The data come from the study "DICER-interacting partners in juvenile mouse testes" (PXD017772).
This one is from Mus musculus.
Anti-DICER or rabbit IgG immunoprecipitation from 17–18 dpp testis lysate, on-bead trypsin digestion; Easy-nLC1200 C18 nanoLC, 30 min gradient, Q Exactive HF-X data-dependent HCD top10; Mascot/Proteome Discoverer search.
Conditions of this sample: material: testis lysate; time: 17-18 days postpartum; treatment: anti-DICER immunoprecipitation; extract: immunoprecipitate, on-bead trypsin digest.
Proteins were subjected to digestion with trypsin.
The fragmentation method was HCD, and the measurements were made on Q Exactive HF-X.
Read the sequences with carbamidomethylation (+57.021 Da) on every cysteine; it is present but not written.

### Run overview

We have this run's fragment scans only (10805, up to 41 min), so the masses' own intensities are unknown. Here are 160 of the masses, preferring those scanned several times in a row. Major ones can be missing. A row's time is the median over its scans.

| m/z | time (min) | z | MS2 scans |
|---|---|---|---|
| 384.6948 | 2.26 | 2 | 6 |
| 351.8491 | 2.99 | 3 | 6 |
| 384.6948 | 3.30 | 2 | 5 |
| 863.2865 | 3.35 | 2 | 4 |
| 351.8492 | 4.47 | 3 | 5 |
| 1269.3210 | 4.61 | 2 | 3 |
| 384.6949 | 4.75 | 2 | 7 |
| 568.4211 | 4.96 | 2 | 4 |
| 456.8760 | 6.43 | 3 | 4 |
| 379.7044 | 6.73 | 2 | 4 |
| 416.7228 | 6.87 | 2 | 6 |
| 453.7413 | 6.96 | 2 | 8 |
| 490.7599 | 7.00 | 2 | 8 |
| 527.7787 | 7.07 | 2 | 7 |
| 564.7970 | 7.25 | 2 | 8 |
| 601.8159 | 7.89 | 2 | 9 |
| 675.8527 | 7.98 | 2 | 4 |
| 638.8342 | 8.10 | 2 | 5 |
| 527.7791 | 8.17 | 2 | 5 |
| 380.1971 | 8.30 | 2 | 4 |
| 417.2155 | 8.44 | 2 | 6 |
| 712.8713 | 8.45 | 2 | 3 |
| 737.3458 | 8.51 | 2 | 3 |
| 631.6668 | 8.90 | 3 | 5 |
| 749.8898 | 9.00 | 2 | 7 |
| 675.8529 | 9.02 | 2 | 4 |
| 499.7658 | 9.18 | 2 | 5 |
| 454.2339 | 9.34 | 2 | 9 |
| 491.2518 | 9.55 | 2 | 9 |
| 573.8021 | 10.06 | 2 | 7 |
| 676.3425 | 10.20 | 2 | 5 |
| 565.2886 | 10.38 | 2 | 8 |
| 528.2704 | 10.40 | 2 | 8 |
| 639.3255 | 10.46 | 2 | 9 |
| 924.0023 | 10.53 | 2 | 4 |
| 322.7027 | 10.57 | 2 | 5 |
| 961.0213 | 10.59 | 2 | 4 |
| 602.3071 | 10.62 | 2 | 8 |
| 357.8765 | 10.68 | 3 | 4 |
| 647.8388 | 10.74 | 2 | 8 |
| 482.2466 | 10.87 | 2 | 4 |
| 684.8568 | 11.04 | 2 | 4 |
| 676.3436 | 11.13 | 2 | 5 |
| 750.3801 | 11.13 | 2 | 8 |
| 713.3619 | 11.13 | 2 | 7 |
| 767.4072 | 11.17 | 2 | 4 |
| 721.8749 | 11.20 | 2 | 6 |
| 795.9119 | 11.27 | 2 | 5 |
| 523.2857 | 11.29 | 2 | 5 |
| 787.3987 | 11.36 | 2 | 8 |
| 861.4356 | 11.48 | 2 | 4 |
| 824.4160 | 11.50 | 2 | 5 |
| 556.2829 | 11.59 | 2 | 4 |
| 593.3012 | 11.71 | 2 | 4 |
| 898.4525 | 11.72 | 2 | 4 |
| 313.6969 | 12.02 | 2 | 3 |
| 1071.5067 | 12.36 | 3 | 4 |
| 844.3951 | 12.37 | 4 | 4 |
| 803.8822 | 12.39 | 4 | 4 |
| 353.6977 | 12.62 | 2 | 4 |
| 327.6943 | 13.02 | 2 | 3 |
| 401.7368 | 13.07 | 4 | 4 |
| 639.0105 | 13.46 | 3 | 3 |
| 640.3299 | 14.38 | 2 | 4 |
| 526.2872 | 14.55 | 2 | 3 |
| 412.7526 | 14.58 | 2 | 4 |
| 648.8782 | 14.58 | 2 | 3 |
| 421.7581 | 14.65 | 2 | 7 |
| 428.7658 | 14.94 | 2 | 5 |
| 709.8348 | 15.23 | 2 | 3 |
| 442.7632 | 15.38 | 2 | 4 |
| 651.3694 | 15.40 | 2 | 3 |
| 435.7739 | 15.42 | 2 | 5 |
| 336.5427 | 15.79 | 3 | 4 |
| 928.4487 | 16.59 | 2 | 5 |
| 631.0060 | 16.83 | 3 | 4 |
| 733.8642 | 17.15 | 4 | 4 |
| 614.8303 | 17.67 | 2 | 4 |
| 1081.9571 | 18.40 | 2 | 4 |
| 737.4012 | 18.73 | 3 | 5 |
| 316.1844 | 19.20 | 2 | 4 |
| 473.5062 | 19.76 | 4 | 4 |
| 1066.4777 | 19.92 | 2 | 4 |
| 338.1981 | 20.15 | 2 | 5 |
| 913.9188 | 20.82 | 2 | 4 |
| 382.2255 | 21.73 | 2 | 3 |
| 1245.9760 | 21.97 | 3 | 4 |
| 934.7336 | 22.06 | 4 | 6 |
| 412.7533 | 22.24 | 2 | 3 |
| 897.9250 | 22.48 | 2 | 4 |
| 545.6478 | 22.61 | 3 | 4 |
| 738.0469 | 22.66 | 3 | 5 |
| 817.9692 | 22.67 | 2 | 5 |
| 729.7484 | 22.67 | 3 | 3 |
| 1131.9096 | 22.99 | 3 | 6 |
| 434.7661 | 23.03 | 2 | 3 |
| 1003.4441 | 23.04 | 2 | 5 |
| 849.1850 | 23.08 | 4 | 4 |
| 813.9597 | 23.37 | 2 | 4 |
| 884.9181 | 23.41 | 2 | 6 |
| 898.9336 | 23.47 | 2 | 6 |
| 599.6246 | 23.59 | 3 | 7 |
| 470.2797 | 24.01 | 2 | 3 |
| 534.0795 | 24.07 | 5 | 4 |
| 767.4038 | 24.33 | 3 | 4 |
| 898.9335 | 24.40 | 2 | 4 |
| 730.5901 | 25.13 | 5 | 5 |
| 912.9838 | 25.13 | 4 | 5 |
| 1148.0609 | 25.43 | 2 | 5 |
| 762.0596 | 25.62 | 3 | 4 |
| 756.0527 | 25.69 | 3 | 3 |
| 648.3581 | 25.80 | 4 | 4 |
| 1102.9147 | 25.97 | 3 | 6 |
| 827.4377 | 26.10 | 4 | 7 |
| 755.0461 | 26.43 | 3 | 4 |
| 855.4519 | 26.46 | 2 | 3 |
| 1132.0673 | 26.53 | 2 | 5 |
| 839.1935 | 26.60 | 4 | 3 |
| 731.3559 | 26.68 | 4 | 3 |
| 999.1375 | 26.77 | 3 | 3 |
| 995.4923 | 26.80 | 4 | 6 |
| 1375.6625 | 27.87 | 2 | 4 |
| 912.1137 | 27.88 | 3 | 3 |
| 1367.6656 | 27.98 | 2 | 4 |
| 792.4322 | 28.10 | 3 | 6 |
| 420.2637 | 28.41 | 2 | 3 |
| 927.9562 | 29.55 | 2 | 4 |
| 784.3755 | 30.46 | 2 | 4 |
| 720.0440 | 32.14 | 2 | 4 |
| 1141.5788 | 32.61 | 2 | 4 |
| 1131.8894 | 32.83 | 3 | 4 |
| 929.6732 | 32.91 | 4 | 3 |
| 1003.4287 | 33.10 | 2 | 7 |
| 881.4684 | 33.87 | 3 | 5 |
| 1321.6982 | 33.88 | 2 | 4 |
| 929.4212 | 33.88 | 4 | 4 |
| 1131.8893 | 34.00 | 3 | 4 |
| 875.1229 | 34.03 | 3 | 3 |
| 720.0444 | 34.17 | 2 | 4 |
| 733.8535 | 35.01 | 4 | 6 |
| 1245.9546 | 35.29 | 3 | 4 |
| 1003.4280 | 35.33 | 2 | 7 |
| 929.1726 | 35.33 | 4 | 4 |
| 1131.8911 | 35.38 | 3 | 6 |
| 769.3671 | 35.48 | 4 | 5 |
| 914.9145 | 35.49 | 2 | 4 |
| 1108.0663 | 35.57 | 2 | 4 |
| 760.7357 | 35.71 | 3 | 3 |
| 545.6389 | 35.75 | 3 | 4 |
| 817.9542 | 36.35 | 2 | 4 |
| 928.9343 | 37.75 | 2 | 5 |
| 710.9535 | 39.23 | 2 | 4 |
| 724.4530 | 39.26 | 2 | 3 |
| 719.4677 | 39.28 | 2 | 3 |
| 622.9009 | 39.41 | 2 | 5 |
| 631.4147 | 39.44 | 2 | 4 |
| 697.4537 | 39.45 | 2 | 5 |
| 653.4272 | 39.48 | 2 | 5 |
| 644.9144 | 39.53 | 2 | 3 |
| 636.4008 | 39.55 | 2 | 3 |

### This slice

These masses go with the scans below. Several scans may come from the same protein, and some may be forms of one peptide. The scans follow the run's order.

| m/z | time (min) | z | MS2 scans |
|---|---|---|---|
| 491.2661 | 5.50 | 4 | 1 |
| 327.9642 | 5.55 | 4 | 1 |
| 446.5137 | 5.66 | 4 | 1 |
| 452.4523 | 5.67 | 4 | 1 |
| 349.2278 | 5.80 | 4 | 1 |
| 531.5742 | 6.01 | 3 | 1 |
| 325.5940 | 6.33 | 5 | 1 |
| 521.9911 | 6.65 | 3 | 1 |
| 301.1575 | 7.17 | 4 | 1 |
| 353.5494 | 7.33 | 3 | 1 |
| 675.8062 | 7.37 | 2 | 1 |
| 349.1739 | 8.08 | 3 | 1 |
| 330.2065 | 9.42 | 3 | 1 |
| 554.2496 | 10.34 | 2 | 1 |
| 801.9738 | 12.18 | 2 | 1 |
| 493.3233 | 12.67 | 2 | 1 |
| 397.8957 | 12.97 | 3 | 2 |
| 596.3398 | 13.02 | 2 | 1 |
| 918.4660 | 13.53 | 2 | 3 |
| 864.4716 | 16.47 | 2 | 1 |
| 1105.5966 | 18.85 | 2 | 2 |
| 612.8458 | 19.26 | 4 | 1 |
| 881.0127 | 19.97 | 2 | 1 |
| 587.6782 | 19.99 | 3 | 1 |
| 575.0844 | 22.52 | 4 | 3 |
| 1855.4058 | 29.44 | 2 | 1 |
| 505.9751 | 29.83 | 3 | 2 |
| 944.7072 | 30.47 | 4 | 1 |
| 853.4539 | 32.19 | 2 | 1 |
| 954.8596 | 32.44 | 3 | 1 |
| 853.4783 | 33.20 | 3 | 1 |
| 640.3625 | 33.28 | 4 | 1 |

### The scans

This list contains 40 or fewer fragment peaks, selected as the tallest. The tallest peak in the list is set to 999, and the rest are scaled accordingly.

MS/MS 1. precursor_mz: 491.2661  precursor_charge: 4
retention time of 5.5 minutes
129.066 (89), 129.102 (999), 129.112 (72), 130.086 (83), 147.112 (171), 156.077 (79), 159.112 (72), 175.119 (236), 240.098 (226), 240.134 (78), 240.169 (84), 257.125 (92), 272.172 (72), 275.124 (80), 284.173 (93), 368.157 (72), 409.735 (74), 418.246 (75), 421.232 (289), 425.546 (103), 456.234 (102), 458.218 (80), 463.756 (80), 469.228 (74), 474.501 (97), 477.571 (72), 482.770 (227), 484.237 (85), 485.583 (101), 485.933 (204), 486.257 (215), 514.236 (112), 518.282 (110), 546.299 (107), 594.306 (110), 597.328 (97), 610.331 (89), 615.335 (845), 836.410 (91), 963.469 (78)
Annotated peaks:
m/z 147.11: y1
m/z 284.17: y2
m/z 421.23: y3
m/z 518.28: y4
m/z 615.34: y5
m/z 129.10: b2 2+
m/z 418.25: b7 2+
m/z 546.30: b9 2+
m/z 610.33: b10 2+
m/z 130.09: y1-NH3
m/z 240.17: b2-NH3
m/z 409.74: b7-NH3 2+
m/z 257.13: int(QQ)
m/z 275.12: int(HH)
m/z 469.23: int(PPHH)
Match: KKPPQQQQQQQPPHHK
Confidence: 0.99
From: Ankyrin repeat domain-containing protein 17 (Ankrd17, Q99NH0)

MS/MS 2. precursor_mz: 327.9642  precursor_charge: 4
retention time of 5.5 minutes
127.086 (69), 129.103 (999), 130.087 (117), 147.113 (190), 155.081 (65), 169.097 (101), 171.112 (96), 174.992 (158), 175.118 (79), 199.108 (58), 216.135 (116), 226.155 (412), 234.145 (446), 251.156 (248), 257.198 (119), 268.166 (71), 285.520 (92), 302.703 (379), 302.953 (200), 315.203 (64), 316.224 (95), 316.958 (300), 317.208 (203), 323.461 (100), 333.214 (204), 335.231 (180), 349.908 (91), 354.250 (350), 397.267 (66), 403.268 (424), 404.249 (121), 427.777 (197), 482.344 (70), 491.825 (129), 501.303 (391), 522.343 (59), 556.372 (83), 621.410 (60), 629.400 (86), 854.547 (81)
Annotated peaks:
m/z 147.11: y1
m/z 234.15: y2
m/z 333.21: y3
m/z 404.25: y4
m/z 501.30: y5
m/z 251.16: y5 2+
m/z 629.40: y6
m/z 315.20: y6 2+
m/z 854.55: y8
m/z 427.78: y8 2+
m/z 285.52: y8 3+
m/z 491.83: y9 2+
m/z 403.27: y11 3+
m/z 302.70: y11 4+
m/z 199.11: b2
m/z 129.10: y1-H2O
m/z 130.09: y1-NH3
m/z 216.14: y2-H2O
m/z 268.17: b5-NH3 2+
m/z 171.11: a2
m/z 323.46: precursor-H2O 4+
m/z 169.10: int(PA)
m/z 226.16: int(PK)
m/z 257.20: int(KK)
m/z 354.25: int(PKK)
m/z 482.34: int(KKPK)
m/z 522.34: int(PKKPA)
m/z 621.41: int(PKKPAV)
m/z 302.95: y11 4+ M+1
Match: TPKKPKKPAVSK
Confidence: 0.99
From: Histone H1.1 (H1-1, P43275)

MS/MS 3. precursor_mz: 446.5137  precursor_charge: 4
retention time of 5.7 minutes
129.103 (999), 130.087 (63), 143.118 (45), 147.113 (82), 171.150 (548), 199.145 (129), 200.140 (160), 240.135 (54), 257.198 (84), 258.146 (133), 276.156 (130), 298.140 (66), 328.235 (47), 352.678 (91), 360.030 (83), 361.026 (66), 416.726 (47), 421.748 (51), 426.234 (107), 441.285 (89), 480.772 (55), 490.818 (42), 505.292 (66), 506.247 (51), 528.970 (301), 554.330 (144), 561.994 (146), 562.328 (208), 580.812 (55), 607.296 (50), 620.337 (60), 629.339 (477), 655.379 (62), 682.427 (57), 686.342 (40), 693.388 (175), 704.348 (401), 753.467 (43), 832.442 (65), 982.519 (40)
Annotated peaks:
m/z 147.11: y1
m/z 276.16: y2
m/z 506.25: y4
m/z 607.30: y5
m/z 704.35: y6
m/z 352.68: y6 2+
m/z 832.44: y7
m/z 416.73: y7 2+
m/z 480.77: y8 2+
m/z 580.81: y10 2+
m/z 629.34: y11 2+
m/z 693.39: y12 2+
m/z 505.29: y13 3+
m/z 528.97: y14 3+
m/z 561.99: y15 3+
m/z 421.75: y15 4+
m/z 199.15: b2
m/z 129.10: y1-H2O
m/z 130.09: y1-NH3
m/z 258.15: y2-H2O
m/z 686.34: y6-H2O
m/z 620.34: y11-H2O 2+
m/z 171.15: a2
m/z 200.14: int(AK)
m/z 257.20: int(KK)
m/z 298.14: int(PAE)
m/z 328.24: int(AKK)
m/z 426.23: int(KPAE)
m/z 554.33: int(PAEKK)
m/z 562.33: y15 3+ M+1
Match: VVAKKPAEKKPTTEEK
Confidence: 0.99
From: Large ribosomal subunit protein uL4 (Rpl4, Q9D8E6)

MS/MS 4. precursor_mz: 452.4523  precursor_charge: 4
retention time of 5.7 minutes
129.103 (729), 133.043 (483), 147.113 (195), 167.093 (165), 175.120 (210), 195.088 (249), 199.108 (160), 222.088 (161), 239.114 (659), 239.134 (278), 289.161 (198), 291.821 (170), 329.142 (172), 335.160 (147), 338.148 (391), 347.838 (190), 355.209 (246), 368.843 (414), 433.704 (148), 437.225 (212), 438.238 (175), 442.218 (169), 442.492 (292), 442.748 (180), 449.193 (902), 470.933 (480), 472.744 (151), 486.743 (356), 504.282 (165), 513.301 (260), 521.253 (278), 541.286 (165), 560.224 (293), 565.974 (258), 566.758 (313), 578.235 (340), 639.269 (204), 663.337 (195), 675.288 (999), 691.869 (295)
Annotated peaks:
m/z 175.12: y1
m/z 289.16: y2
m/z 449.19: y3
m/z 578.24: y4
m/z 675.29: y5
m/z 338.15: y5 2+
m/z 239.11: b2
m/z 486.74: b9 2+
m/z 566.76: b10 2+
m/z 560.22: y4-H2O
m/z 329.14: y5-H2O 2+
m/z 442.22: b8-H2O 2+
m/z 133.04: imm. C(cam)
Match: THSGQRPHACPECNR
Confidence: 0.99
From: Zinc finger protein 48 (Znf48, Q3US17)

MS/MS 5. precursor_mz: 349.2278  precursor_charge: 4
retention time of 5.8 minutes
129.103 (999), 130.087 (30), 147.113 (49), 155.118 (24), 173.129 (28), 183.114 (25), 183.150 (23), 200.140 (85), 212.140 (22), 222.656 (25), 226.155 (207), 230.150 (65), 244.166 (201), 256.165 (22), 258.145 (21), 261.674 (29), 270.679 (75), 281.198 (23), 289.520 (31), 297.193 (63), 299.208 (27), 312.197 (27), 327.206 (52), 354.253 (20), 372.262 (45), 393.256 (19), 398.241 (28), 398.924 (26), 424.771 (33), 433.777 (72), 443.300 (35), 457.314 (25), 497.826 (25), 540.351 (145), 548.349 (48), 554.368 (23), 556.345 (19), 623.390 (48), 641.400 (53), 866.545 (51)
Annotated peaks:
m/z 147.11: y1
m/z 244.17: y2
m/z 372.26: y3
m/z 443.30: y4
m/z 540.35: y5
m/z 270.68: y5 2+
m/z 641.40: y6
m/z 866.55: y8
m/z 433.78: y8 2+
m/z 289.52: y8 3+
m/z 497.83: y9 2+
m/z 548.35: y10 2+
m/z 398.92: y11 3+
m/z 200.14: b2
m/z 299.21: b3
m/z 129.10: y1-H2O
m/z 130.09: y1-NH3
m/z 226.16: y2-H2O
m/z 354.25: y3-H2O
m/z 623.39: y6-H2O
m/z 312.20: y6-H2O 2+
m/z 424.77: y8-H2O 2+
m/z 183.11: b2-NH3
m/z 281.20: b3-H2O
m/z 256.17: b5-NH3 2+
m/z 212.14: int(TK-H2O)
m/z 230.15: int(TK)
m/z 297.19: int(PAK)
m/z 327.21: int(TKP)
m/z 398.24: int(KTPA)
m/z 457.31: int(KVTK)
Match: AKVTKPKTPAKPK
Confidence: 0.99
From: Histone H1.1 (H1-1, P43275)

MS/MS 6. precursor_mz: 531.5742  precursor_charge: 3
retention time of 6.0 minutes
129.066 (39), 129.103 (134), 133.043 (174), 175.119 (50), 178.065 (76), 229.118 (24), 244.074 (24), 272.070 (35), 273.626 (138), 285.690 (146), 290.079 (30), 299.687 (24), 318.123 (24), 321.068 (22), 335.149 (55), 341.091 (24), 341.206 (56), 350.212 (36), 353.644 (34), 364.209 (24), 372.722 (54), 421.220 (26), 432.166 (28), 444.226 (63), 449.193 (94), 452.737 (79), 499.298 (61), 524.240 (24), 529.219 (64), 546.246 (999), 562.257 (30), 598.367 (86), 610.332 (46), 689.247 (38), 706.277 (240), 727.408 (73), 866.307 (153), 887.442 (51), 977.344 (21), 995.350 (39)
Annotated peaks:
m/z 175.12: y1
m/z 335.15: y2
m/z 449.19: y3
m/z 546.25: y4
m/z 273.63: y4 2+
m/z 706.28: y5
m/z 353.64: y5 2+
m/z 866.31: y6
m/z 995.35: y7
m/z 499.30: b6
m/z 598.37: b7
m/z 299.69: b7 2+
m/z 727.41: b8
m/z 364.21: b8 2+
m/z 887.44: b9
m/z 444.23: b9 2+
m/z 524.24: b10 2+
m/z 318.12: y2-NH3
m/z 432.17: y3-NH3
m/z 529.22: y4-NH3
m/z 689.25: y5-NH3
m/z 977.34: y7-H2O
m/z 129.07: int(GA)
m/z 229.12: int(VE)
m/z 272.07: int(EC-H2O)
m/z 290.08: int(EC)
m/z 321.07: int(CC)
m/z 133.04: imm. C(cam)
Match: GGKKGAVECCPNCR
Confidence: 0.99
From: DnaJ homolog subfamily A member 1 (Dnaja1, P63037)

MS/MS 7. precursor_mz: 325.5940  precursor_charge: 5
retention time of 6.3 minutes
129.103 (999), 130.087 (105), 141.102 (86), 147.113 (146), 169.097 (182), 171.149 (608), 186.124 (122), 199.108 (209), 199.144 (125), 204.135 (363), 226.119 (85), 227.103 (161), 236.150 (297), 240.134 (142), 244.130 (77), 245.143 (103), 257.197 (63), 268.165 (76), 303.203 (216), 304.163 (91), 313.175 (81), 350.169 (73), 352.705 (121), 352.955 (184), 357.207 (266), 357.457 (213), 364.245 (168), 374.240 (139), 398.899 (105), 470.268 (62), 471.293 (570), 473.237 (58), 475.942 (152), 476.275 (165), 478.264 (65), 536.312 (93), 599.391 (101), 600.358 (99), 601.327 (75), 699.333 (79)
Annotated peaks:
m/z 147.11: y1
m/z 204.14: y2
m/z 303.20: y3
m/z 374.24: y4
m/z 471.29: y5
m/z 236.15: y5 2+
m/z 599.39: y6
m/z 364.25: y7 2+
m/z 536.31: y11 2+
m/z 600.36: y12 2+
m/z 475.94: y14 3+
m/z 199.14: b2
m/z 129.10: y1-H2O
m/z 130.09: y1-NH3
m/z 186.12: y2-H2O
m/z 268.17: b5-H2O 2+
m/z 171.15: a2
m/z 141.10: int(PA-CO)
m/z 169.10: int(PA)
m/z 199.11: int(PE-CO)
m/z 227.10: int(PE)
m/z 244.13: int(DK)
m/z 257.20: int(KK)
m/z 476.28: y14 3+ M+1
Match: VVPEKGTADKKPAVGK
Confidence: 0.99
From: Large ribosomal subunit protein uL4 (Rpl4, Q9D8E6)

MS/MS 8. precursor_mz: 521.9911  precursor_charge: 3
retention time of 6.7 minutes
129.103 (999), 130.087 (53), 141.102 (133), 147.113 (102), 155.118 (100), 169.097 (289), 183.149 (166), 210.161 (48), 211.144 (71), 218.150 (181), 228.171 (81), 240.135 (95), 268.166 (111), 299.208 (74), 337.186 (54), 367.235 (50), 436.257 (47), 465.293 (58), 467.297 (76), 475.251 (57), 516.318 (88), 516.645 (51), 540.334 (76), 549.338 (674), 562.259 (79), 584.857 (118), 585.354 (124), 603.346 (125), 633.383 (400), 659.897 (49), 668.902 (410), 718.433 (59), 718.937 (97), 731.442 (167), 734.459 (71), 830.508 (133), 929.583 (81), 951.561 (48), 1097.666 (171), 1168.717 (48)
Annotated peaks:
m/z 147.11: y1
m/z 718.43: y13 2+
m/z 603.35: b11 2+
m/z 659.90: b12 2+
m/z 129.10: y1-H2O
m/z 130.09: y1-NH3
m/z 228.17: y2-H2O
m/z 467.30: y9-H2O 2+
m/z 516.32: precursor-NH3 3+
m/z 718.94: y13 2+ M+1
Match: KLNTRLPGDIPLVK
Confidence: 0.80
Could also be: another sequence or form (0.20)
From: Ligand dependent nuclear receptor corepressor (Lcor, A0A571BF12), if the peptide is right

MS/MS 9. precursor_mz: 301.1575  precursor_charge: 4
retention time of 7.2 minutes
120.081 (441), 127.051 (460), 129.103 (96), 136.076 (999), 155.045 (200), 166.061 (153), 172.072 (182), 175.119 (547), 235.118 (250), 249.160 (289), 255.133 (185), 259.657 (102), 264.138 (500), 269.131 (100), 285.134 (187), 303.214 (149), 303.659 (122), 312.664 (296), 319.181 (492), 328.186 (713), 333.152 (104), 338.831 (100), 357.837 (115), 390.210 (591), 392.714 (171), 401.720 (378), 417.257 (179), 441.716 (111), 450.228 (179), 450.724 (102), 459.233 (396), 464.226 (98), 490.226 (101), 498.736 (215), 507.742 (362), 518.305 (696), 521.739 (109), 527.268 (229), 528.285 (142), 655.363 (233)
Annotated peaks:
m/z 175.12: y1
m/z 303.21: y2
m/z 417.26: y3
m/z 518.31: y4
m/z 259.66: y4 2+
m/z 655.36: y5
m/z 328.19: y5 2+
m/z 401.72: y6 2+
m/z 459.23: y7 2+
m/z 319.18: y5-H2O 2+
m/z 392.71: y6-H2O 2+
m/z 450.23: y7-H2O 2+
m/z 450.72: y7-NH3 2+
m/z 507.74: y8-NH3 2+
m/z 172.07: int(GN)
m/z 285.13: int(FH)
m/z 120.08: imm. F
Match: LGNDFHTNKR
Confidence: 0.99
From: Small ribosomal subunit protein eS17 (Rps17, P63276)

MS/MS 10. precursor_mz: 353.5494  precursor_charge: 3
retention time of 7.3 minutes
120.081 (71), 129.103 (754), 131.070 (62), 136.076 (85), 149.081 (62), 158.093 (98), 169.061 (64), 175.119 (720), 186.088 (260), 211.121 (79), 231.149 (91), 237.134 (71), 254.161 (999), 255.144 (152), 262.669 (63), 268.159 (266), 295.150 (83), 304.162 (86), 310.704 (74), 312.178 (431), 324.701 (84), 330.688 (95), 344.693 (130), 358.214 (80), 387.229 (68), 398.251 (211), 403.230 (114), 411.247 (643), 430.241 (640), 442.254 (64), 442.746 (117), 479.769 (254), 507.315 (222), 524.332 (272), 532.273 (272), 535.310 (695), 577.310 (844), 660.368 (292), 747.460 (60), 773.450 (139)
Annotated peaks:
m/z 175.12: y1
m/z 312.18: y2
m/z 411.25: y3
m/z 524.33: y4
m/z 262.67: y4 2+
m/z 398.25: b4
m/z 535.31: b5
m/z 268.16: b5 2+
m/z 324.70: b6 2+
m/z 747.46: b7
m/z 158.09: y1-NH3
m/z 295.15: y2-NH3
m/z 211.12: b2-NH3
m/z 507.32: a5
Match: ARLGHLVHR
Confidence: 0.99
From: Large ribosomal subunit protein eL8 (Rpl7a, P12970)

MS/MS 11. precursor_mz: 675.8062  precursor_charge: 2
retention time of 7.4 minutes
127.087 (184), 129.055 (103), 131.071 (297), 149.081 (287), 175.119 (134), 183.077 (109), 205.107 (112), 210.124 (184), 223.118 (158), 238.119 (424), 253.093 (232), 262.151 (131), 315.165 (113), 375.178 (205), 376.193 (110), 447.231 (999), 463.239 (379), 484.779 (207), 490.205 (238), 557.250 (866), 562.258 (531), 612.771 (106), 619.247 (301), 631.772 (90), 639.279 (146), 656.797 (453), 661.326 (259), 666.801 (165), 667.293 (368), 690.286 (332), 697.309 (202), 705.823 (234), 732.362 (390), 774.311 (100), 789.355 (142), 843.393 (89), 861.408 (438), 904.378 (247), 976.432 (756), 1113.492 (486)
Annotated peaks: none made
Match: no peptide assigned

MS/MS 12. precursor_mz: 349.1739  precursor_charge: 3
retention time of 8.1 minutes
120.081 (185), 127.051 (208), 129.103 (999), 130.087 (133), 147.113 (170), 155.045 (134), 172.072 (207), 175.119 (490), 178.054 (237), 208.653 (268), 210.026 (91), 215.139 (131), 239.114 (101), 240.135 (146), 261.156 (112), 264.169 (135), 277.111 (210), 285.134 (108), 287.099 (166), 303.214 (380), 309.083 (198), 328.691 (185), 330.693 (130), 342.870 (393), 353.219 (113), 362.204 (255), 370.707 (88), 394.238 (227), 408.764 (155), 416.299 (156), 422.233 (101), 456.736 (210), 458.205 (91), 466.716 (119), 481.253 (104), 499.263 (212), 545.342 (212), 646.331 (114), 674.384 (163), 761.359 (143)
Relative to scan 9, the neutral mass is about 156.10 Da lighter. Shifted by that mass: that scan's y2 to 147.11 (y1 here), y3 to 261.16 (y2 here), y4 to 362.20 (y3 here), y5 to 499.26 (y4 here).
Annotated peaks:
m/z 147.11: y1
m/z 261.16: y2
m/z 362.20: y3
m/z 499.26: y4
m/z 646.33: y5
m/z 761.36: y6
m/z 466.72: y8 2+
m/z 129.10: y1-H2O
m/z 130.09: y1-NH3
m/z 481.25: y4-H2O
m/z 458.21: y8-NH3 2+
m/z 287.10: int(GND)
m/z 120.08: imm. F
Match: LGNDFHTNK
Confidence: 0.99
From: Small ribosomal subunit protein eS17 (Rps17, P63276)

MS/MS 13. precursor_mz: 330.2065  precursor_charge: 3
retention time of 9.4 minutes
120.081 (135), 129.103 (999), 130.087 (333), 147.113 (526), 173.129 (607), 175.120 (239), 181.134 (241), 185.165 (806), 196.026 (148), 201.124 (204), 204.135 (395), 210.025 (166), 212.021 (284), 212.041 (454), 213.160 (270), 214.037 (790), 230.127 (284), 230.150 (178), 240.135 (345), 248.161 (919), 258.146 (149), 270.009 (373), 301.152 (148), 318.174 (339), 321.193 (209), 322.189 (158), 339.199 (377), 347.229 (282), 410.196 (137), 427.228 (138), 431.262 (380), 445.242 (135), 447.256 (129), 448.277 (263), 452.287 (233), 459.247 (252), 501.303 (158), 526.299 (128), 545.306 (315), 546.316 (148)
Annotated peaks:
m/z 147.11: y1
m/z 248.16: y2
m/z 347.23: y3
m/z 448.28: y4
m/z 258.15: b2
m/z 129.10: y1-H2O
m/z 130.09: y1-NH3
m/z 501.30: y5-H2O
m/z 240.14: b2-H2O
m/z 339.20: b3-H2O
m/z 452.29: b4-H2O
m/z 230.15: a2
Match: EKVLATVTK
Confidence: 0.99
From: Large ribosomal subunit protein eL6 (Rpl6, P47911)

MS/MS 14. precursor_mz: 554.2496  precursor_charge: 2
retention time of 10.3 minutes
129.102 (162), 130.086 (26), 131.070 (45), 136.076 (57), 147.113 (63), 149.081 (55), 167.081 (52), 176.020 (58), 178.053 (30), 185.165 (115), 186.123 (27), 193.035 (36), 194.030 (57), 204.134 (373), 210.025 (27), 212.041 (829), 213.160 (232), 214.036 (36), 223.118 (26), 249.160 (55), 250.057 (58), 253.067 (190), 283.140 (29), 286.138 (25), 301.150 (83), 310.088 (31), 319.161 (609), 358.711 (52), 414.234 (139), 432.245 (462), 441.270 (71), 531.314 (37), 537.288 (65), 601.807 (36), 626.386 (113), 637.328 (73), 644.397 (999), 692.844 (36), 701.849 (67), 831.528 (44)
Annotated peaks: none made
Match: none found

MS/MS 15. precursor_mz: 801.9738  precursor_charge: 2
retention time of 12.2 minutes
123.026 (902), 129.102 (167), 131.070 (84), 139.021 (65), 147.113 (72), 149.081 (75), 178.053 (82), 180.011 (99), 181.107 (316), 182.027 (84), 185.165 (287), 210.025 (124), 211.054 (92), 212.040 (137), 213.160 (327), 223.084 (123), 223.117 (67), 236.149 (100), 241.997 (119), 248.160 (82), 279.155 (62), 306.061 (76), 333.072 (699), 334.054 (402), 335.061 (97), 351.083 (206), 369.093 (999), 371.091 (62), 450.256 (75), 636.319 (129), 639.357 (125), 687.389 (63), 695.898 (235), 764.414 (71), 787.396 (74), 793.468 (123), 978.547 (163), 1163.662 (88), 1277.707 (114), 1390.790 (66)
Annotated peaks:
m/z 147.11: y1
m/z 248.16: y2
m/z 450.26: y4
m/z 636.32: y6
m/z 764.41: y7
m/z 978.55: y9
m/z 1163.66: y11
m/z 1277.71: y12
m/z 639.36: y12 2+
m/z 1390.79: y13
m/z 695.90: y13 2+
m/z 213.16: b2
m/z 129.10: y1-H2O
m/z 687.39: y13-NH3 2+
m/z 185.17: a2
m/z 793.47: precursor-NH3 2+
Match: LVINGKTLKGETTTK
Confidence: 0.99
From: Immunoglobulin G-binding protein G (spg, P06654, Streptococcus sp.), a common contaminant

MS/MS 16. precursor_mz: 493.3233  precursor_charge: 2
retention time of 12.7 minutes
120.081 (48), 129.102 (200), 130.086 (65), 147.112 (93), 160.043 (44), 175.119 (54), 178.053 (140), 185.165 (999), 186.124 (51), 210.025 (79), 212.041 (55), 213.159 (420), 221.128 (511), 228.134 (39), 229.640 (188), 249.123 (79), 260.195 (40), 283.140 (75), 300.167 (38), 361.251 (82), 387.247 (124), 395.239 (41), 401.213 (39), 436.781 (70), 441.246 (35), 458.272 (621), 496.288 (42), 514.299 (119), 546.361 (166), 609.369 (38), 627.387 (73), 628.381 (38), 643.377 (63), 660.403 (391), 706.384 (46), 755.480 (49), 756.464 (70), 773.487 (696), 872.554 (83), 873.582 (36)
Compared with scan 15, this peptide measures about 617.30 Da lighter. The peaks in common include scan 15's b2 and y1. Shifted by that mass, divided by the ion's charge: that scan's y11 to 546.36 (y5 here), y12 to 660.40 (y6 here), y13 to 773.49 (y7 here), y13 2+ to 387.25 (y7 2+ here).
Annotated peaks:
m/z 147.11: y1
m/z 260.20: y2
m/z 546.36: y5
m/z 660.40: y6
m/z 773.49: y7
m/z 387.25: y7 2+
m/z 872.55: y8
m/z 436.78: y8 2+
m/z 213.16: b2
m/z 129.10: y1-H2O
m/z 130.09: y1-NH3
m/z 643.38: y6-NH3
m/z 755.48: y7-H2O
m/z 756.46: y7-NH3
m/z 185.17: a2
m/z 186.12: int(GK)
m/z 228.13: int(IN)
m/z 300.17: int(NGK)
m/z 401.21: int(NGKT)
Match: LVINGKTLK
Confidence: 0.99
From: Immunoglobulin G-binding protein G (spg, P06654, Streptococcus sp.), a common contaminant

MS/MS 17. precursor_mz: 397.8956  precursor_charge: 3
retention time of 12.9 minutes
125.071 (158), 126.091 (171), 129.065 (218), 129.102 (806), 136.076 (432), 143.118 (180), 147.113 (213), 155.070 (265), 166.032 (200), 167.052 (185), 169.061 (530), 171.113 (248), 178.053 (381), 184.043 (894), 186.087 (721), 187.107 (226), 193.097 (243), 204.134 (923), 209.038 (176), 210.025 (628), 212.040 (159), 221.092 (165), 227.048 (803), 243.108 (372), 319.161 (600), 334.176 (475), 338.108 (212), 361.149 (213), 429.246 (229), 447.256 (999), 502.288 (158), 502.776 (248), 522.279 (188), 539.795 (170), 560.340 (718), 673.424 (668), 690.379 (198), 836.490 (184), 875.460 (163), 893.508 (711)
Annotated peaks:
m/z 147.11: y1
m/z 204.13: y2
m/z 319.16: y3
m/z 447.26: y4
m/z 560.34: y5
m/z 673.42: y6
m/z 836.49: y7
m/z 893.51: y8
m/z 539.80: y10 2+
m/z 171.11: b2
m/z 129.10: y1-H2O
m/z 187.11: y2-NH3
m/z 429.25: y4-H2O
m/z 502.78: y9-NH3 2+
m/z 143.12: a2
m/z 186.09: int(GQ)
m/z 193.10: int(GY-CO)
m/z 221.09: int(GY)
m/z 243.11: int(GQG)
m/z 334.18: int(GYL)
m/z 136.08: imm. Y
Match: IGQGYLIKDGK
Confidence: 0.99
From: Large ribosomal subunit protein uL3 (Rpl3, P27659)

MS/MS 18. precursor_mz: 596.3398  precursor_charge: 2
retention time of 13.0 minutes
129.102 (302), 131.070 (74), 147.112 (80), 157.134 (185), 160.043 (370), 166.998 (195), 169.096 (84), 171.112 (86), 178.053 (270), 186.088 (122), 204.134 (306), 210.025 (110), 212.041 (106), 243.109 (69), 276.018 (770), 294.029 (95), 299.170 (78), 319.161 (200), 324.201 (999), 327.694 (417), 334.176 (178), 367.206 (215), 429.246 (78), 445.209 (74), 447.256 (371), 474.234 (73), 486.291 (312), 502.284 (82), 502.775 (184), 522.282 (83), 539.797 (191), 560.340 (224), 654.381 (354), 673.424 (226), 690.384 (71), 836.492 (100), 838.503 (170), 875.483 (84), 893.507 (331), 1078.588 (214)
The same neutral mass as scan 17, in a different charge state and at about the same time. Recurring here: scan 17's y2, y3, y4, y5, y6, y7, y8 and y10 2+.
Annotated peaks:
m/z 147.11: y1
m/z 204.13: y2
m/z 319.16: y3
m/z 447.26: y4
m/z 560.34: y5
m/z 673.42: y6
m/z 836.49: y7
m/z 893.51: y8
m/z 1078.59: y10
m/z 539.80: y10 2+
m/z 171.11: b2
m/z 299.17: b3
m/z 129.10: y1-H2O
m/z 429.25: y4-H2O
m/z 502.28: y9-H2O 2+
m/z 502.78: y9-NH3 2+
m/z 243.11: int(GQG)
m/z 334.18: int(GYL)
Match: IGQGYLIKDGK
Confidence: 0.99
From: Large ribosomal subunit protein uL3 (Rpl3, P27659)

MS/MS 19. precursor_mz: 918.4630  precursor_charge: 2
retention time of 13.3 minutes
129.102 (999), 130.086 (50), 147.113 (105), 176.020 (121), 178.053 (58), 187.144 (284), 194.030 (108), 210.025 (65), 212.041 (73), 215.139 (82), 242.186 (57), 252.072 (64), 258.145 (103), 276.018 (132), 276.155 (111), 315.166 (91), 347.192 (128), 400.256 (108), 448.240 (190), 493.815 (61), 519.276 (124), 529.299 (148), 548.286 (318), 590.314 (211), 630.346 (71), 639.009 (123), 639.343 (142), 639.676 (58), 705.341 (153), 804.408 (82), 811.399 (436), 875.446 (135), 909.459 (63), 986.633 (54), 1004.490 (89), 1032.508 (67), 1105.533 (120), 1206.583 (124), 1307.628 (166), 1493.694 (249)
Annotated peaks:
m/z 147.11: y1
m/z 276.16: y2
m/z 347.19: y3
m/z 448.24: y4
m/z 519.28: y5
m/z 590.31: y6
m/z 705.34: y7
m/z 804.41: y8
m/z 875.45: y9
m/z 1004.49: y10
m/z 1105.53: y11
m/z 1206.58: y12
m/z 1307.63: y13
m/z 1493.69: y15
m/z 811.40: y16 2+
m/z 215.14: b2
m/z 400.26: b4
m/z 529.30: b5
m/z 630.35: b6
m/z 129.10: y1-H2O
m/z 130.09: y1-NH3
m/z 258.15: y2-H2O
m/z 187.14: a2
m/z 909.46: precursor-H2O 2+
m/z 242.19: int(LK)
m/z 315.17: int(KGE)
Match: TLKGETTTEAVDAATAEK
Confidence: 0.99
From: Immunoglobulin G-binding protein G (spg, P06654, Streptococcus sp.), a common contaminant

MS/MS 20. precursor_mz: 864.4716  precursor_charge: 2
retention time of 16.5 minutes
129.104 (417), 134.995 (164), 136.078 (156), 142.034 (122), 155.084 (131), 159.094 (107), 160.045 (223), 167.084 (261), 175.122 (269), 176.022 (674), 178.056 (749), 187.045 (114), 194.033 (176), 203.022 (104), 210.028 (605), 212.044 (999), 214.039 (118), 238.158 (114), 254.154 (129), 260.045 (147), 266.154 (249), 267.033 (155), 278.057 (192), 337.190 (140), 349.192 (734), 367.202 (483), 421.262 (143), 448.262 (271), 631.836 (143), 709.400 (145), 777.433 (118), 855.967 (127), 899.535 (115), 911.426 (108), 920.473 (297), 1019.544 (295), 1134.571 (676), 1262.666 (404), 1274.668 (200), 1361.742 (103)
Annotated peaks:
m/z 175.12: y1
m/z 421.26: y3
m/z 920.47: y7
m/z 1019.54: y8
m/z 1134.57: y9
m/z 1262.67: y10
m/z 631.84: y10 2+
m/z 1361.74: y11
m/z 155.08: b2
m/z 254.15: b3
m/z 777.43: b14 2+
Match: PGVLVKDVNQQEFVR
Confidence: 0.75
Could also be: another sequence or form (0.25)

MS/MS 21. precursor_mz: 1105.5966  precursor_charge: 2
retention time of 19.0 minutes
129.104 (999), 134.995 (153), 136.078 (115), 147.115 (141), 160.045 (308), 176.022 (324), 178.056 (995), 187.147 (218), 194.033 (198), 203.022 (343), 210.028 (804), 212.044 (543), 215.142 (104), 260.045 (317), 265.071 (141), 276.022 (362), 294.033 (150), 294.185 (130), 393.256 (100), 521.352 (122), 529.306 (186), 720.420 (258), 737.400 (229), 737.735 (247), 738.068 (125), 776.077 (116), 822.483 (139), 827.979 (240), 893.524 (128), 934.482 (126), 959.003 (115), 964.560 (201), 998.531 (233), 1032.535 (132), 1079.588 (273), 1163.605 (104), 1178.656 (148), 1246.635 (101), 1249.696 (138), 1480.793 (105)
Against scan 19, the neutral mass is about 374.27 Da heavier. Recurring here: that scan's b2, b5 and y1. Shifted by that mass: that scan's y5 to 893.52 (y8 here), y6 to 964.56 (y9 here), y7 to 1079.59 (y10 here), y8 to 1178.66 (y11 here), y9 to 1249.70 (y12 here).
Annotated peaks:
m/z 147.12: y1
m/z 294.19: y2
m/z 393.26: y3
m/z 521.35: y4
m/z 822.48: y7
m/z 893.52: y8
m/z 964.56: y9
m/z 1079.59: y10
m/z 1178.66: y11
m/z 1249.70: y12
m/z 934.48: y18 2+
m/z 998.53: y19 2+
m/z 215.14: b2
m/z 529.31: b5
m/z 1032.54: b10
m/z 1246.64: b12
m/z 959.00: b19 2+
m/z 129.10: y1-H2O
m/z 187.15: a2
Match: TLKGETTTEAVDAATAEKVFK
Confidence: 0.90
From: Immunoglobulin G-binding protein G (spg, P06654, Streptococcus sp.), a common contaminant

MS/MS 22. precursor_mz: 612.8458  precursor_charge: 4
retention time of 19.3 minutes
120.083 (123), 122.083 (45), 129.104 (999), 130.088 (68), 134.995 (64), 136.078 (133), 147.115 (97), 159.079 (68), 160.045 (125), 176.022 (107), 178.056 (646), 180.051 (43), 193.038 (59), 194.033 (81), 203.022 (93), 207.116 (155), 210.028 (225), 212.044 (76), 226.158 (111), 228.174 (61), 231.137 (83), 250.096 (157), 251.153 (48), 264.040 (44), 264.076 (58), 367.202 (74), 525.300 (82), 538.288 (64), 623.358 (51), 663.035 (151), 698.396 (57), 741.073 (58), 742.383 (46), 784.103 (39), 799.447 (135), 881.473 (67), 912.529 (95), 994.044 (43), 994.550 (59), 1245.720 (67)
Annotated peaks:
m/z 147.12: y1
m/z 367.20: y3
m/z 698.40: y6
m/z 799.45: y7
m/z 912.53: y8
m/z 525.30: y9 2+
m/z 1245.72: y11
m/z 623.36: y11 2+
m/z 881.47: y16 2+
m/z 994.04: y18 2+
m/z 663.04: y18 3+
m/z 741.07: y20 3+
m/z 228.17: b2
m/z 129.10: y1-H2O
m/z 130.09: y1-NH3
m/z 120.08: imm. F
m/z 136.08: imm. Y
m/z 994.55: y18 2+ M+1
Match: VKSFPKDDASKPVHLTAFLGYK
Confidence: 0.90
From: Large ribosomal subunit protein uL3 (Rpl3, P27659)

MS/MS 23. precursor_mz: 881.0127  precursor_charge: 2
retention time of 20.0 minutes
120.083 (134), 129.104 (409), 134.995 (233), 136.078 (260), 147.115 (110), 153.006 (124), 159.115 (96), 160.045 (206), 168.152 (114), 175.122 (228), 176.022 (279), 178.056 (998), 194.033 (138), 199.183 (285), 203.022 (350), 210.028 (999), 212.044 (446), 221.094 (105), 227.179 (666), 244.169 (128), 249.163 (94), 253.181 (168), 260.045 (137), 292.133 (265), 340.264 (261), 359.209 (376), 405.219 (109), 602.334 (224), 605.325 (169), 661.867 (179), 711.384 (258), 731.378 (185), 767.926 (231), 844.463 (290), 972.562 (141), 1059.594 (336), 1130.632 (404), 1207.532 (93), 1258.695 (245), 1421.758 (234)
Annotated peaks:
m/z 175.12: y1
m/z 359.21: y3
m/z 602.33: y6
m/z 731.38: y7
m/z 844.46: y8
m/z 972.56: y9
m/z 1059.59: y10
m/z 1130.63: y11
m/z 227.18: b2
m/z 340.26: b3
m/z 199.18: a2
m/z 136.08: imm. Y
Match: LLIYKASKLESGVPSR
Confidence: 0.75
Could also be: another sequence or form (0.25)

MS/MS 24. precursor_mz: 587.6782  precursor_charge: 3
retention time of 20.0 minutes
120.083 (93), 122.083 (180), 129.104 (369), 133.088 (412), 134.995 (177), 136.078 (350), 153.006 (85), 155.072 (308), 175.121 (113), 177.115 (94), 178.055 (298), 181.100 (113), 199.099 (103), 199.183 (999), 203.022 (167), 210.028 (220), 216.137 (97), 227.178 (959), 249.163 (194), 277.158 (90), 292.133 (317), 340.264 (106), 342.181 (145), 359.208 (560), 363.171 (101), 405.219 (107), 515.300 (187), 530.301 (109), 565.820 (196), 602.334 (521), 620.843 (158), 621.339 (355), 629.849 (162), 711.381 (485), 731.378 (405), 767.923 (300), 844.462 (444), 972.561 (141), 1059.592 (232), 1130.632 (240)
Annotated peaks:
m/z 175.12: y1
m/z 359.21: y3
m/z 515.30: y5
m/z 602.33: y6
m/z 731.38: y7
m/z 844.46: y8
m/z 972.56: y9
m/z 1059.59: y10
m/z 530.30: y10 2+
m/z 1130.63: y11
m/z 565.82: y11 2+
m/z 227.18: b2
m/z 340.26: b3
m/z 342.18: y3-NH3
m/z 199.18: a2
m/z 216.14: int(SK)
m/z 249.16: int(IY-CO)
m/z 277.16: int(IY)
m/z 136.08: imm. Y
Match: LLIYKASKLESGVPSR
Confidence: 0.75
Could also be: another sequence or form (0.25)

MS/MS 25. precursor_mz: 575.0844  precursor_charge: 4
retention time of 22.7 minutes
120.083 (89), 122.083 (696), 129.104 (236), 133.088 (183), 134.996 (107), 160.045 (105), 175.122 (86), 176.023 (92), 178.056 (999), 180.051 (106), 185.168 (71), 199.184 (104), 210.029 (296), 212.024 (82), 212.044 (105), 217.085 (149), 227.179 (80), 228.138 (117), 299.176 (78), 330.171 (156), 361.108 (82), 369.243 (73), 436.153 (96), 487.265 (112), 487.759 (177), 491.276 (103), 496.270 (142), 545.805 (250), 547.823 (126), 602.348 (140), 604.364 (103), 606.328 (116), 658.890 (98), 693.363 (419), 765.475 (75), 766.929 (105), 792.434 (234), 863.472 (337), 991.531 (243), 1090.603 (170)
Annotated peaks:
m/z 175.12: y1
m/z 606.33: y5
m/z 693.36: y6
m/z 792.43: y7
m/z 863.47: y8
m/z 991.53: y9
m/z 496.27: y9 2+
m/z 1090.60: y10
m/z 545.81: y10 2+
m/z 602.35: y11 2+
m/z 658.89: y12 2+
m/z 766.93: y14 2+
m/z 129.10: b2 2+
m/z 765.48: b8
m/z 491.28: b10 2+
m/z 547.82: b11 2+
m/z 604.36: b12 2+
m/z 487.27: y9-H2O 2+
m/z 487.76: y9-NH3 2+
m/z 199.18: int(LI-CO)
m/z 217.09: int(SE)
m/z 227.18: int(LI)
m/z 228.14: int(VQ)
m/z 299.18: int(VQA)
m/z 330.17: int(SEL)
Match: KKPAGPSVSELIVQAVSSSKER
Confidence: 0.90
From: Histone H1.1 (H1-1, P43275)

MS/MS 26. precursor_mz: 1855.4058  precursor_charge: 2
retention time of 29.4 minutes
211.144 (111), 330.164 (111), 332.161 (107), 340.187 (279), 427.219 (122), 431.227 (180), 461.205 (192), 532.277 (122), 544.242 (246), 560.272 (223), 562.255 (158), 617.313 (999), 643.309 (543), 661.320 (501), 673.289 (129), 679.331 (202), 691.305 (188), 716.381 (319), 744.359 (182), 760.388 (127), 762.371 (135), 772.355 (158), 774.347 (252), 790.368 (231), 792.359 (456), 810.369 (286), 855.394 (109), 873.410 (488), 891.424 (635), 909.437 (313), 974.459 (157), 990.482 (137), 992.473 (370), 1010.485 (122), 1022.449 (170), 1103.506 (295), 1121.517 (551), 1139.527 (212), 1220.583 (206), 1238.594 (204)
Annotated peaks: none made
Match: no peptide assigned

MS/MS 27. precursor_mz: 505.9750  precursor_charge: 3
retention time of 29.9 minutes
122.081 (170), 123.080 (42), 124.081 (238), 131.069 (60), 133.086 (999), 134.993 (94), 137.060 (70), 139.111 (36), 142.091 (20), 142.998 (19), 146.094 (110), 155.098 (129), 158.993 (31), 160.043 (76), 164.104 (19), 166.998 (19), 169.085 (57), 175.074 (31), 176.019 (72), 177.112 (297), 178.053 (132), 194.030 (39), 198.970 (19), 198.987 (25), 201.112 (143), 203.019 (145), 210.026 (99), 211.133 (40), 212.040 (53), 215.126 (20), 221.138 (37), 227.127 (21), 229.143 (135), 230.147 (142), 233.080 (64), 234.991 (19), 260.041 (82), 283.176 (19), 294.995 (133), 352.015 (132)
Annotated peaks: none made
Match: unknown

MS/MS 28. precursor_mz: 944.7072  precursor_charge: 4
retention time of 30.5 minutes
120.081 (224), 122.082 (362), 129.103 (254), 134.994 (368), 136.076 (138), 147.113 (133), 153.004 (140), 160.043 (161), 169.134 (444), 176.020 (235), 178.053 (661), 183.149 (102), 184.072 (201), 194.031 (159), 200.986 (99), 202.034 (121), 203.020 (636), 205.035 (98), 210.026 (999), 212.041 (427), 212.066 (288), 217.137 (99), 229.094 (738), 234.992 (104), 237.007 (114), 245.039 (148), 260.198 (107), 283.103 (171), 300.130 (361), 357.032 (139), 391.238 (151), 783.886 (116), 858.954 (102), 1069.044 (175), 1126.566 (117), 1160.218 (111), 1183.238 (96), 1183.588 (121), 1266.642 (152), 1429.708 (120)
Annotated peaks:
m/z 147.11: y1
m/z 260.20: y2
m/z 391.24: y3
m/z 1266.64: y11
m/z 1429.71: y12
m/z 783.89: y13 2+
m/z 1069.04: y19 2+
m/z 229.09: b2
m/z 300.13: b3
m/z 129.10: y1-H2O
m/z 212.07: b2-NH3
m/z 283.10: b3-NH3
m/z 120.08: imm. F
m/z 136.08: imm. Y
Match: NNASTDYDLSDKSINPLGGFVHYGEVTNDFIMLK with an M+1 precursor
Confidence: 0.80
Could also be: NNASTDYDLSDKSIN(+0.98)PLGGFVHYGEVTNDFIMLK (0.10)
Either deamidation, or the instrument picked a heavier isotope.
From: Large ribosomal subunit protein uL3 (Rpl3, P27659)

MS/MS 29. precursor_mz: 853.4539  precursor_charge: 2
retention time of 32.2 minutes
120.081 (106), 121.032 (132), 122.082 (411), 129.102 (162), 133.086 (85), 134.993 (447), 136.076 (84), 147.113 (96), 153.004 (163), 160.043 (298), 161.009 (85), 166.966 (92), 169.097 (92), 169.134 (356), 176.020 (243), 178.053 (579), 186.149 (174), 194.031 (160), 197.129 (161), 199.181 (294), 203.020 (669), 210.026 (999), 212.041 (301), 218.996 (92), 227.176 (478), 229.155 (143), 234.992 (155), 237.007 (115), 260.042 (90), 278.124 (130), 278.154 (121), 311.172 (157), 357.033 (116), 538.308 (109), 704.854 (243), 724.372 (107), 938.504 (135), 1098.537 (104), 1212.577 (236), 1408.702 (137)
Annotated peaks:
m/z 147.11: y1
m/z 278.15: y2
m/z 538.31: y4
m/z 724.37: y6
m/z 938.50: y8
m/z 1098.54: y9
m/z 1212.58: y10
m/z 1408.70: y12
m/z 704.85: y12 2+
m/z 227.18: b2
m/z 129.10: y1-H2O
m/z 199.18: a2
m/z 311.17: int(PVN)
m/z 120.08: imm. F
Match: LLAPVNCTIADFLMK
Confidence: 0.99
From: 3'-5' RNA helicase YTHDC2 (Ythdc2, B2RR83)

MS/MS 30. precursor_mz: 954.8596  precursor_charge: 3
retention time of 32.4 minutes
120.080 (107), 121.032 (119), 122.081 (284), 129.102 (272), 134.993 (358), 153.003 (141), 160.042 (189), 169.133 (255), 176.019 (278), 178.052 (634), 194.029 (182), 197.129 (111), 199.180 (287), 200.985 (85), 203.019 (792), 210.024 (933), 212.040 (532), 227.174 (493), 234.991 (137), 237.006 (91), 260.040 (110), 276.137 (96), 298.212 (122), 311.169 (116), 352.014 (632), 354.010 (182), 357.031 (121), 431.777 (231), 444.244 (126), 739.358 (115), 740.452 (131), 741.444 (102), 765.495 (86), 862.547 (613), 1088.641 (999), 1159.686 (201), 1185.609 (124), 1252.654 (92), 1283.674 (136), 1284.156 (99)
Annotated peaks:
m/z 765.50: y7
m/z 862.55: y8
m/z 431.78: y8 2+
m/z 1088.64: y10
m/z 1159.69: y11
m/z 227.17: b2
m/z 298.21: b3
m/z 199.18: a2
m/z 311.17: int(PVN)
m/z 120.08: imm. F
Match: LLAPVNCTIADFLM(+15.99)KAPEPPPALIVR
Confidence: 0.60
Could also be: another sequence or form (0.40)
From: 3'-5' RNA helicase YTHDC2 (Ythdc2, B2RR83), if the peptide is right

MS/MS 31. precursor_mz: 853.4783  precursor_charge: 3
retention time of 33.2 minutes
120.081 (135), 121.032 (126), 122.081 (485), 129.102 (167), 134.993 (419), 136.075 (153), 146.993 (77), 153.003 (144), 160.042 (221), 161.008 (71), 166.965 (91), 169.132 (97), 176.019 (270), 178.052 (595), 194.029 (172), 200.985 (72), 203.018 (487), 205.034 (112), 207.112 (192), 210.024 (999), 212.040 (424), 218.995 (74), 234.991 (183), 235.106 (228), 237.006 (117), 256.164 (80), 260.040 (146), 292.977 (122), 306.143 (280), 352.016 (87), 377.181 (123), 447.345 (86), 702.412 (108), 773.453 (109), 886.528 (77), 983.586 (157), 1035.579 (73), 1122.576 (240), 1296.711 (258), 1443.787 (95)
Annotated peaks:
m/z 702.41: y6
m/z 773.45: y7
m/z 886.53: y8
m/z 983.59: y9
m/z 1296.71: y12
m/z 1443.79: y13
m/z 235.11: b2
m/z 306.14: b3
m/z 377.18: b4
m/z 129.10: y1-H2O
m/z 207.11: a2
m/z 256.16: int(AAL)
m/z 120.08: imm. F
m/z 136.08: imm. Y
Match: AYAALAALEKLFPDTPLALEANKK
Confidence: 0.90
From: Interleukin enhancer-binding factor 3 (Ilf3, Q9Z1X4)

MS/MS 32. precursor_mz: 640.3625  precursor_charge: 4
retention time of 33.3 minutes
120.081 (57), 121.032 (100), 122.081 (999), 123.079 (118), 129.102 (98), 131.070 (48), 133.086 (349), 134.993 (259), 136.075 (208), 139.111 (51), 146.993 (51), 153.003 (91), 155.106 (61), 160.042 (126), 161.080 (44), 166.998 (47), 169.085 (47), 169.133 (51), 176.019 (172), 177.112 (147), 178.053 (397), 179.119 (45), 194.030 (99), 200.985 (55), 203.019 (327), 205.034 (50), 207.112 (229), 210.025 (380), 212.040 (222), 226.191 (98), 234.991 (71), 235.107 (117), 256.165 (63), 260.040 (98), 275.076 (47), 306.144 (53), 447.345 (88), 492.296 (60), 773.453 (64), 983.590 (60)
Same neutral mass as scan 31, in a different charge state and at about the same time. Recurring here: scan 31's b2, b3, y7 and y9.
Annotated peaks:
m/z 773.45: y7
m/z 983.59: y9
m/z 492.30: y9 2+
m/z 235.11: b2
m/z 306.14: b3
m/z 129.10: y1-H2O
m/z 207.11: a2
m/z 120.08: imm. F
m/z 136.08: imm. Y
Match: AYAALAALEKLFPDTPLALEANKK
Confidence: 0.60
Could also be: another sequence or form (0.40)
From: Interleukin enhancer-binding factor 3 (Ilf3, Q9Z1X4), if the peptide is right

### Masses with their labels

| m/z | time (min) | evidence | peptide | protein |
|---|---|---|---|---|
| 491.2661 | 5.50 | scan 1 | KKPPQQQQQQQPPHHK | Ankrd17 |
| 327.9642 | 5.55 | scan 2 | TPKKPKKPAVSK | H1-1 |
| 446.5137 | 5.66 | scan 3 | VVAKKPAEKKPTTEEK | Rpl4 |
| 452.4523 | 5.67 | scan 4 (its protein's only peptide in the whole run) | THSGQRPHACPECNR | Znf48 (rests on one peptide) |
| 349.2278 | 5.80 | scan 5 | AKVTKPKTPAKPK | H1-1 |
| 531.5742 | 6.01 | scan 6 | GGKKGAVECCPNCR | Dnaja1 |
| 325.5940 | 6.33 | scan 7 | VVPEKGTADKKPAVGK | Rpl4 |
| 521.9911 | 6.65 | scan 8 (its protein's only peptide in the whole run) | KLNTRLPGDIPLVK (uncertain) | Lcor, if the peptide is right (rests on one peptide) |
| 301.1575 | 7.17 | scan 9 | LGNDFHTNKR | Rps17 |
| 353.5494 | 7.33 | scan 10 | ARLGHLVHR | Rpl7a |
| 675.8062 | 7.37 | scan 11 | unknown | - |
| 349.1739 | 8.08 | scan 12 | LGNDFHTNK | Rps17 |
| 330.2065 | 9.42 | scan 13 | EKVLATVTK | Rpl6 |
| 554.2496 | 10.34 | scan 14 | unknown | - |
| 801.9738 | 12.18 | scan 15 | LVINGKTLKGETTTK | spg of Streptococcus sp., a contaminant |
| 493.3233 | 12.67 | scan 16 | LVINGKTLK | spg of Streptococcus sp., a contaminant |
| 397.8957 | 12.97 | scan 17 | IGQGYLIKDGK | Rpl3 |
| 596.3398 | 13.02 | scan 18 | IGQGYLIKDGK | Rpl3 |
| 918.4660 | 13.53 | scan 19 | TLKGETTTEAVDAATAEK | spg of Streptococcus sp., a contaminant |
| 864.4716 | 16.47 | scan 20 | PGVLVKDVNQQEFVR (uncertain) | - |
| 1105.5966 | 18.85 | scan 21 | TLKGETTTEAVDAATAEKVFK | spg of Streptococcus sp., a contaminant |
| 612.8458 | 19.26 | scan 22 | VKSFPKDDASKPVHLTAFLGYK | Rpl3 |
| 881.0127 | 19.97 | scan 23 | LLIYKASKLESGVPSR (uncertain) | - |
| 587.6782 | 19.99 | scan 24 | LLIYKASKLESGVPSR (uncertain) | - |
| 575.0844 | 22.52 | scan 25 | KKPAGPSVSELIVQAVSSSKER | H1-1 |
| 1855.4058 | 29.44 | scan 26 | unknown | - |
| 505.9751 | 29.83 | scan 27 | probably an ethoxylated polymer, one of a series 44.026 Da apart in neutral mass | - |
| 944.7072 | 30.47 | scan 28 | NNASTDYDLSDKSINPLGGFVHYGEVTNDFIMLK with an M+1 precursor (uncertain) | Rpl3 |
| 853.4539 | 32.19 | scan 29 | LLAPVNCTIADFLMK | Ythdc2 |
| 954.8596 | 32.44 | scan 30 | LLAPVNCTIADFLM(+15.99)KAPEPPPALIVR (uncertain) | Ythdc2, if the peptide is right |
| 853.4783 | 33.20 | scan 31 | AYAALAALEKLFPDTPLALEANKK | Ilf3 |
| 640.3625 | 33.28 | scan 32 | AYAALAALEKLFPDTPLALEANKK (uncertain) | Ilf3, if the peptide is right |

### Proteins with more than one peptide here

- Scans 2, 5 and 25: 3 peptides of Histone H1.1 (H1-1, P43275). These scans cover residues 35-56, 149-160 and 194-206 of its 213 residues.
- Scans 3 and 7: 2 peptides of Large ribosomal subunit protein uL4 (Rpl4, Q9D8E6). These scans cover residues 368-383 and 400-415 of its 419 residues.
- Scans 9 and 12: 2 peptides of Small ribosomal subunit protein eS17 (Rps17, P63276). These scans cover residues 24-33 of its 135 residues.
- Scans 15, 16, 19 and 21: 4 peptides of Immunoglobulin G-binding protein G (spg, P06654, Streptococcus sp.), a common contaminant. These scans cover residues 237-257 and 301-315 of its 448 residues.
- Scans 17, 18, 22 and 28: 3 peptides of Large ribosomal subunit protein uL3 (Rpl3, P27659). These scans cover residues 29-50, 287-297 and 301-334 of its 403 residues.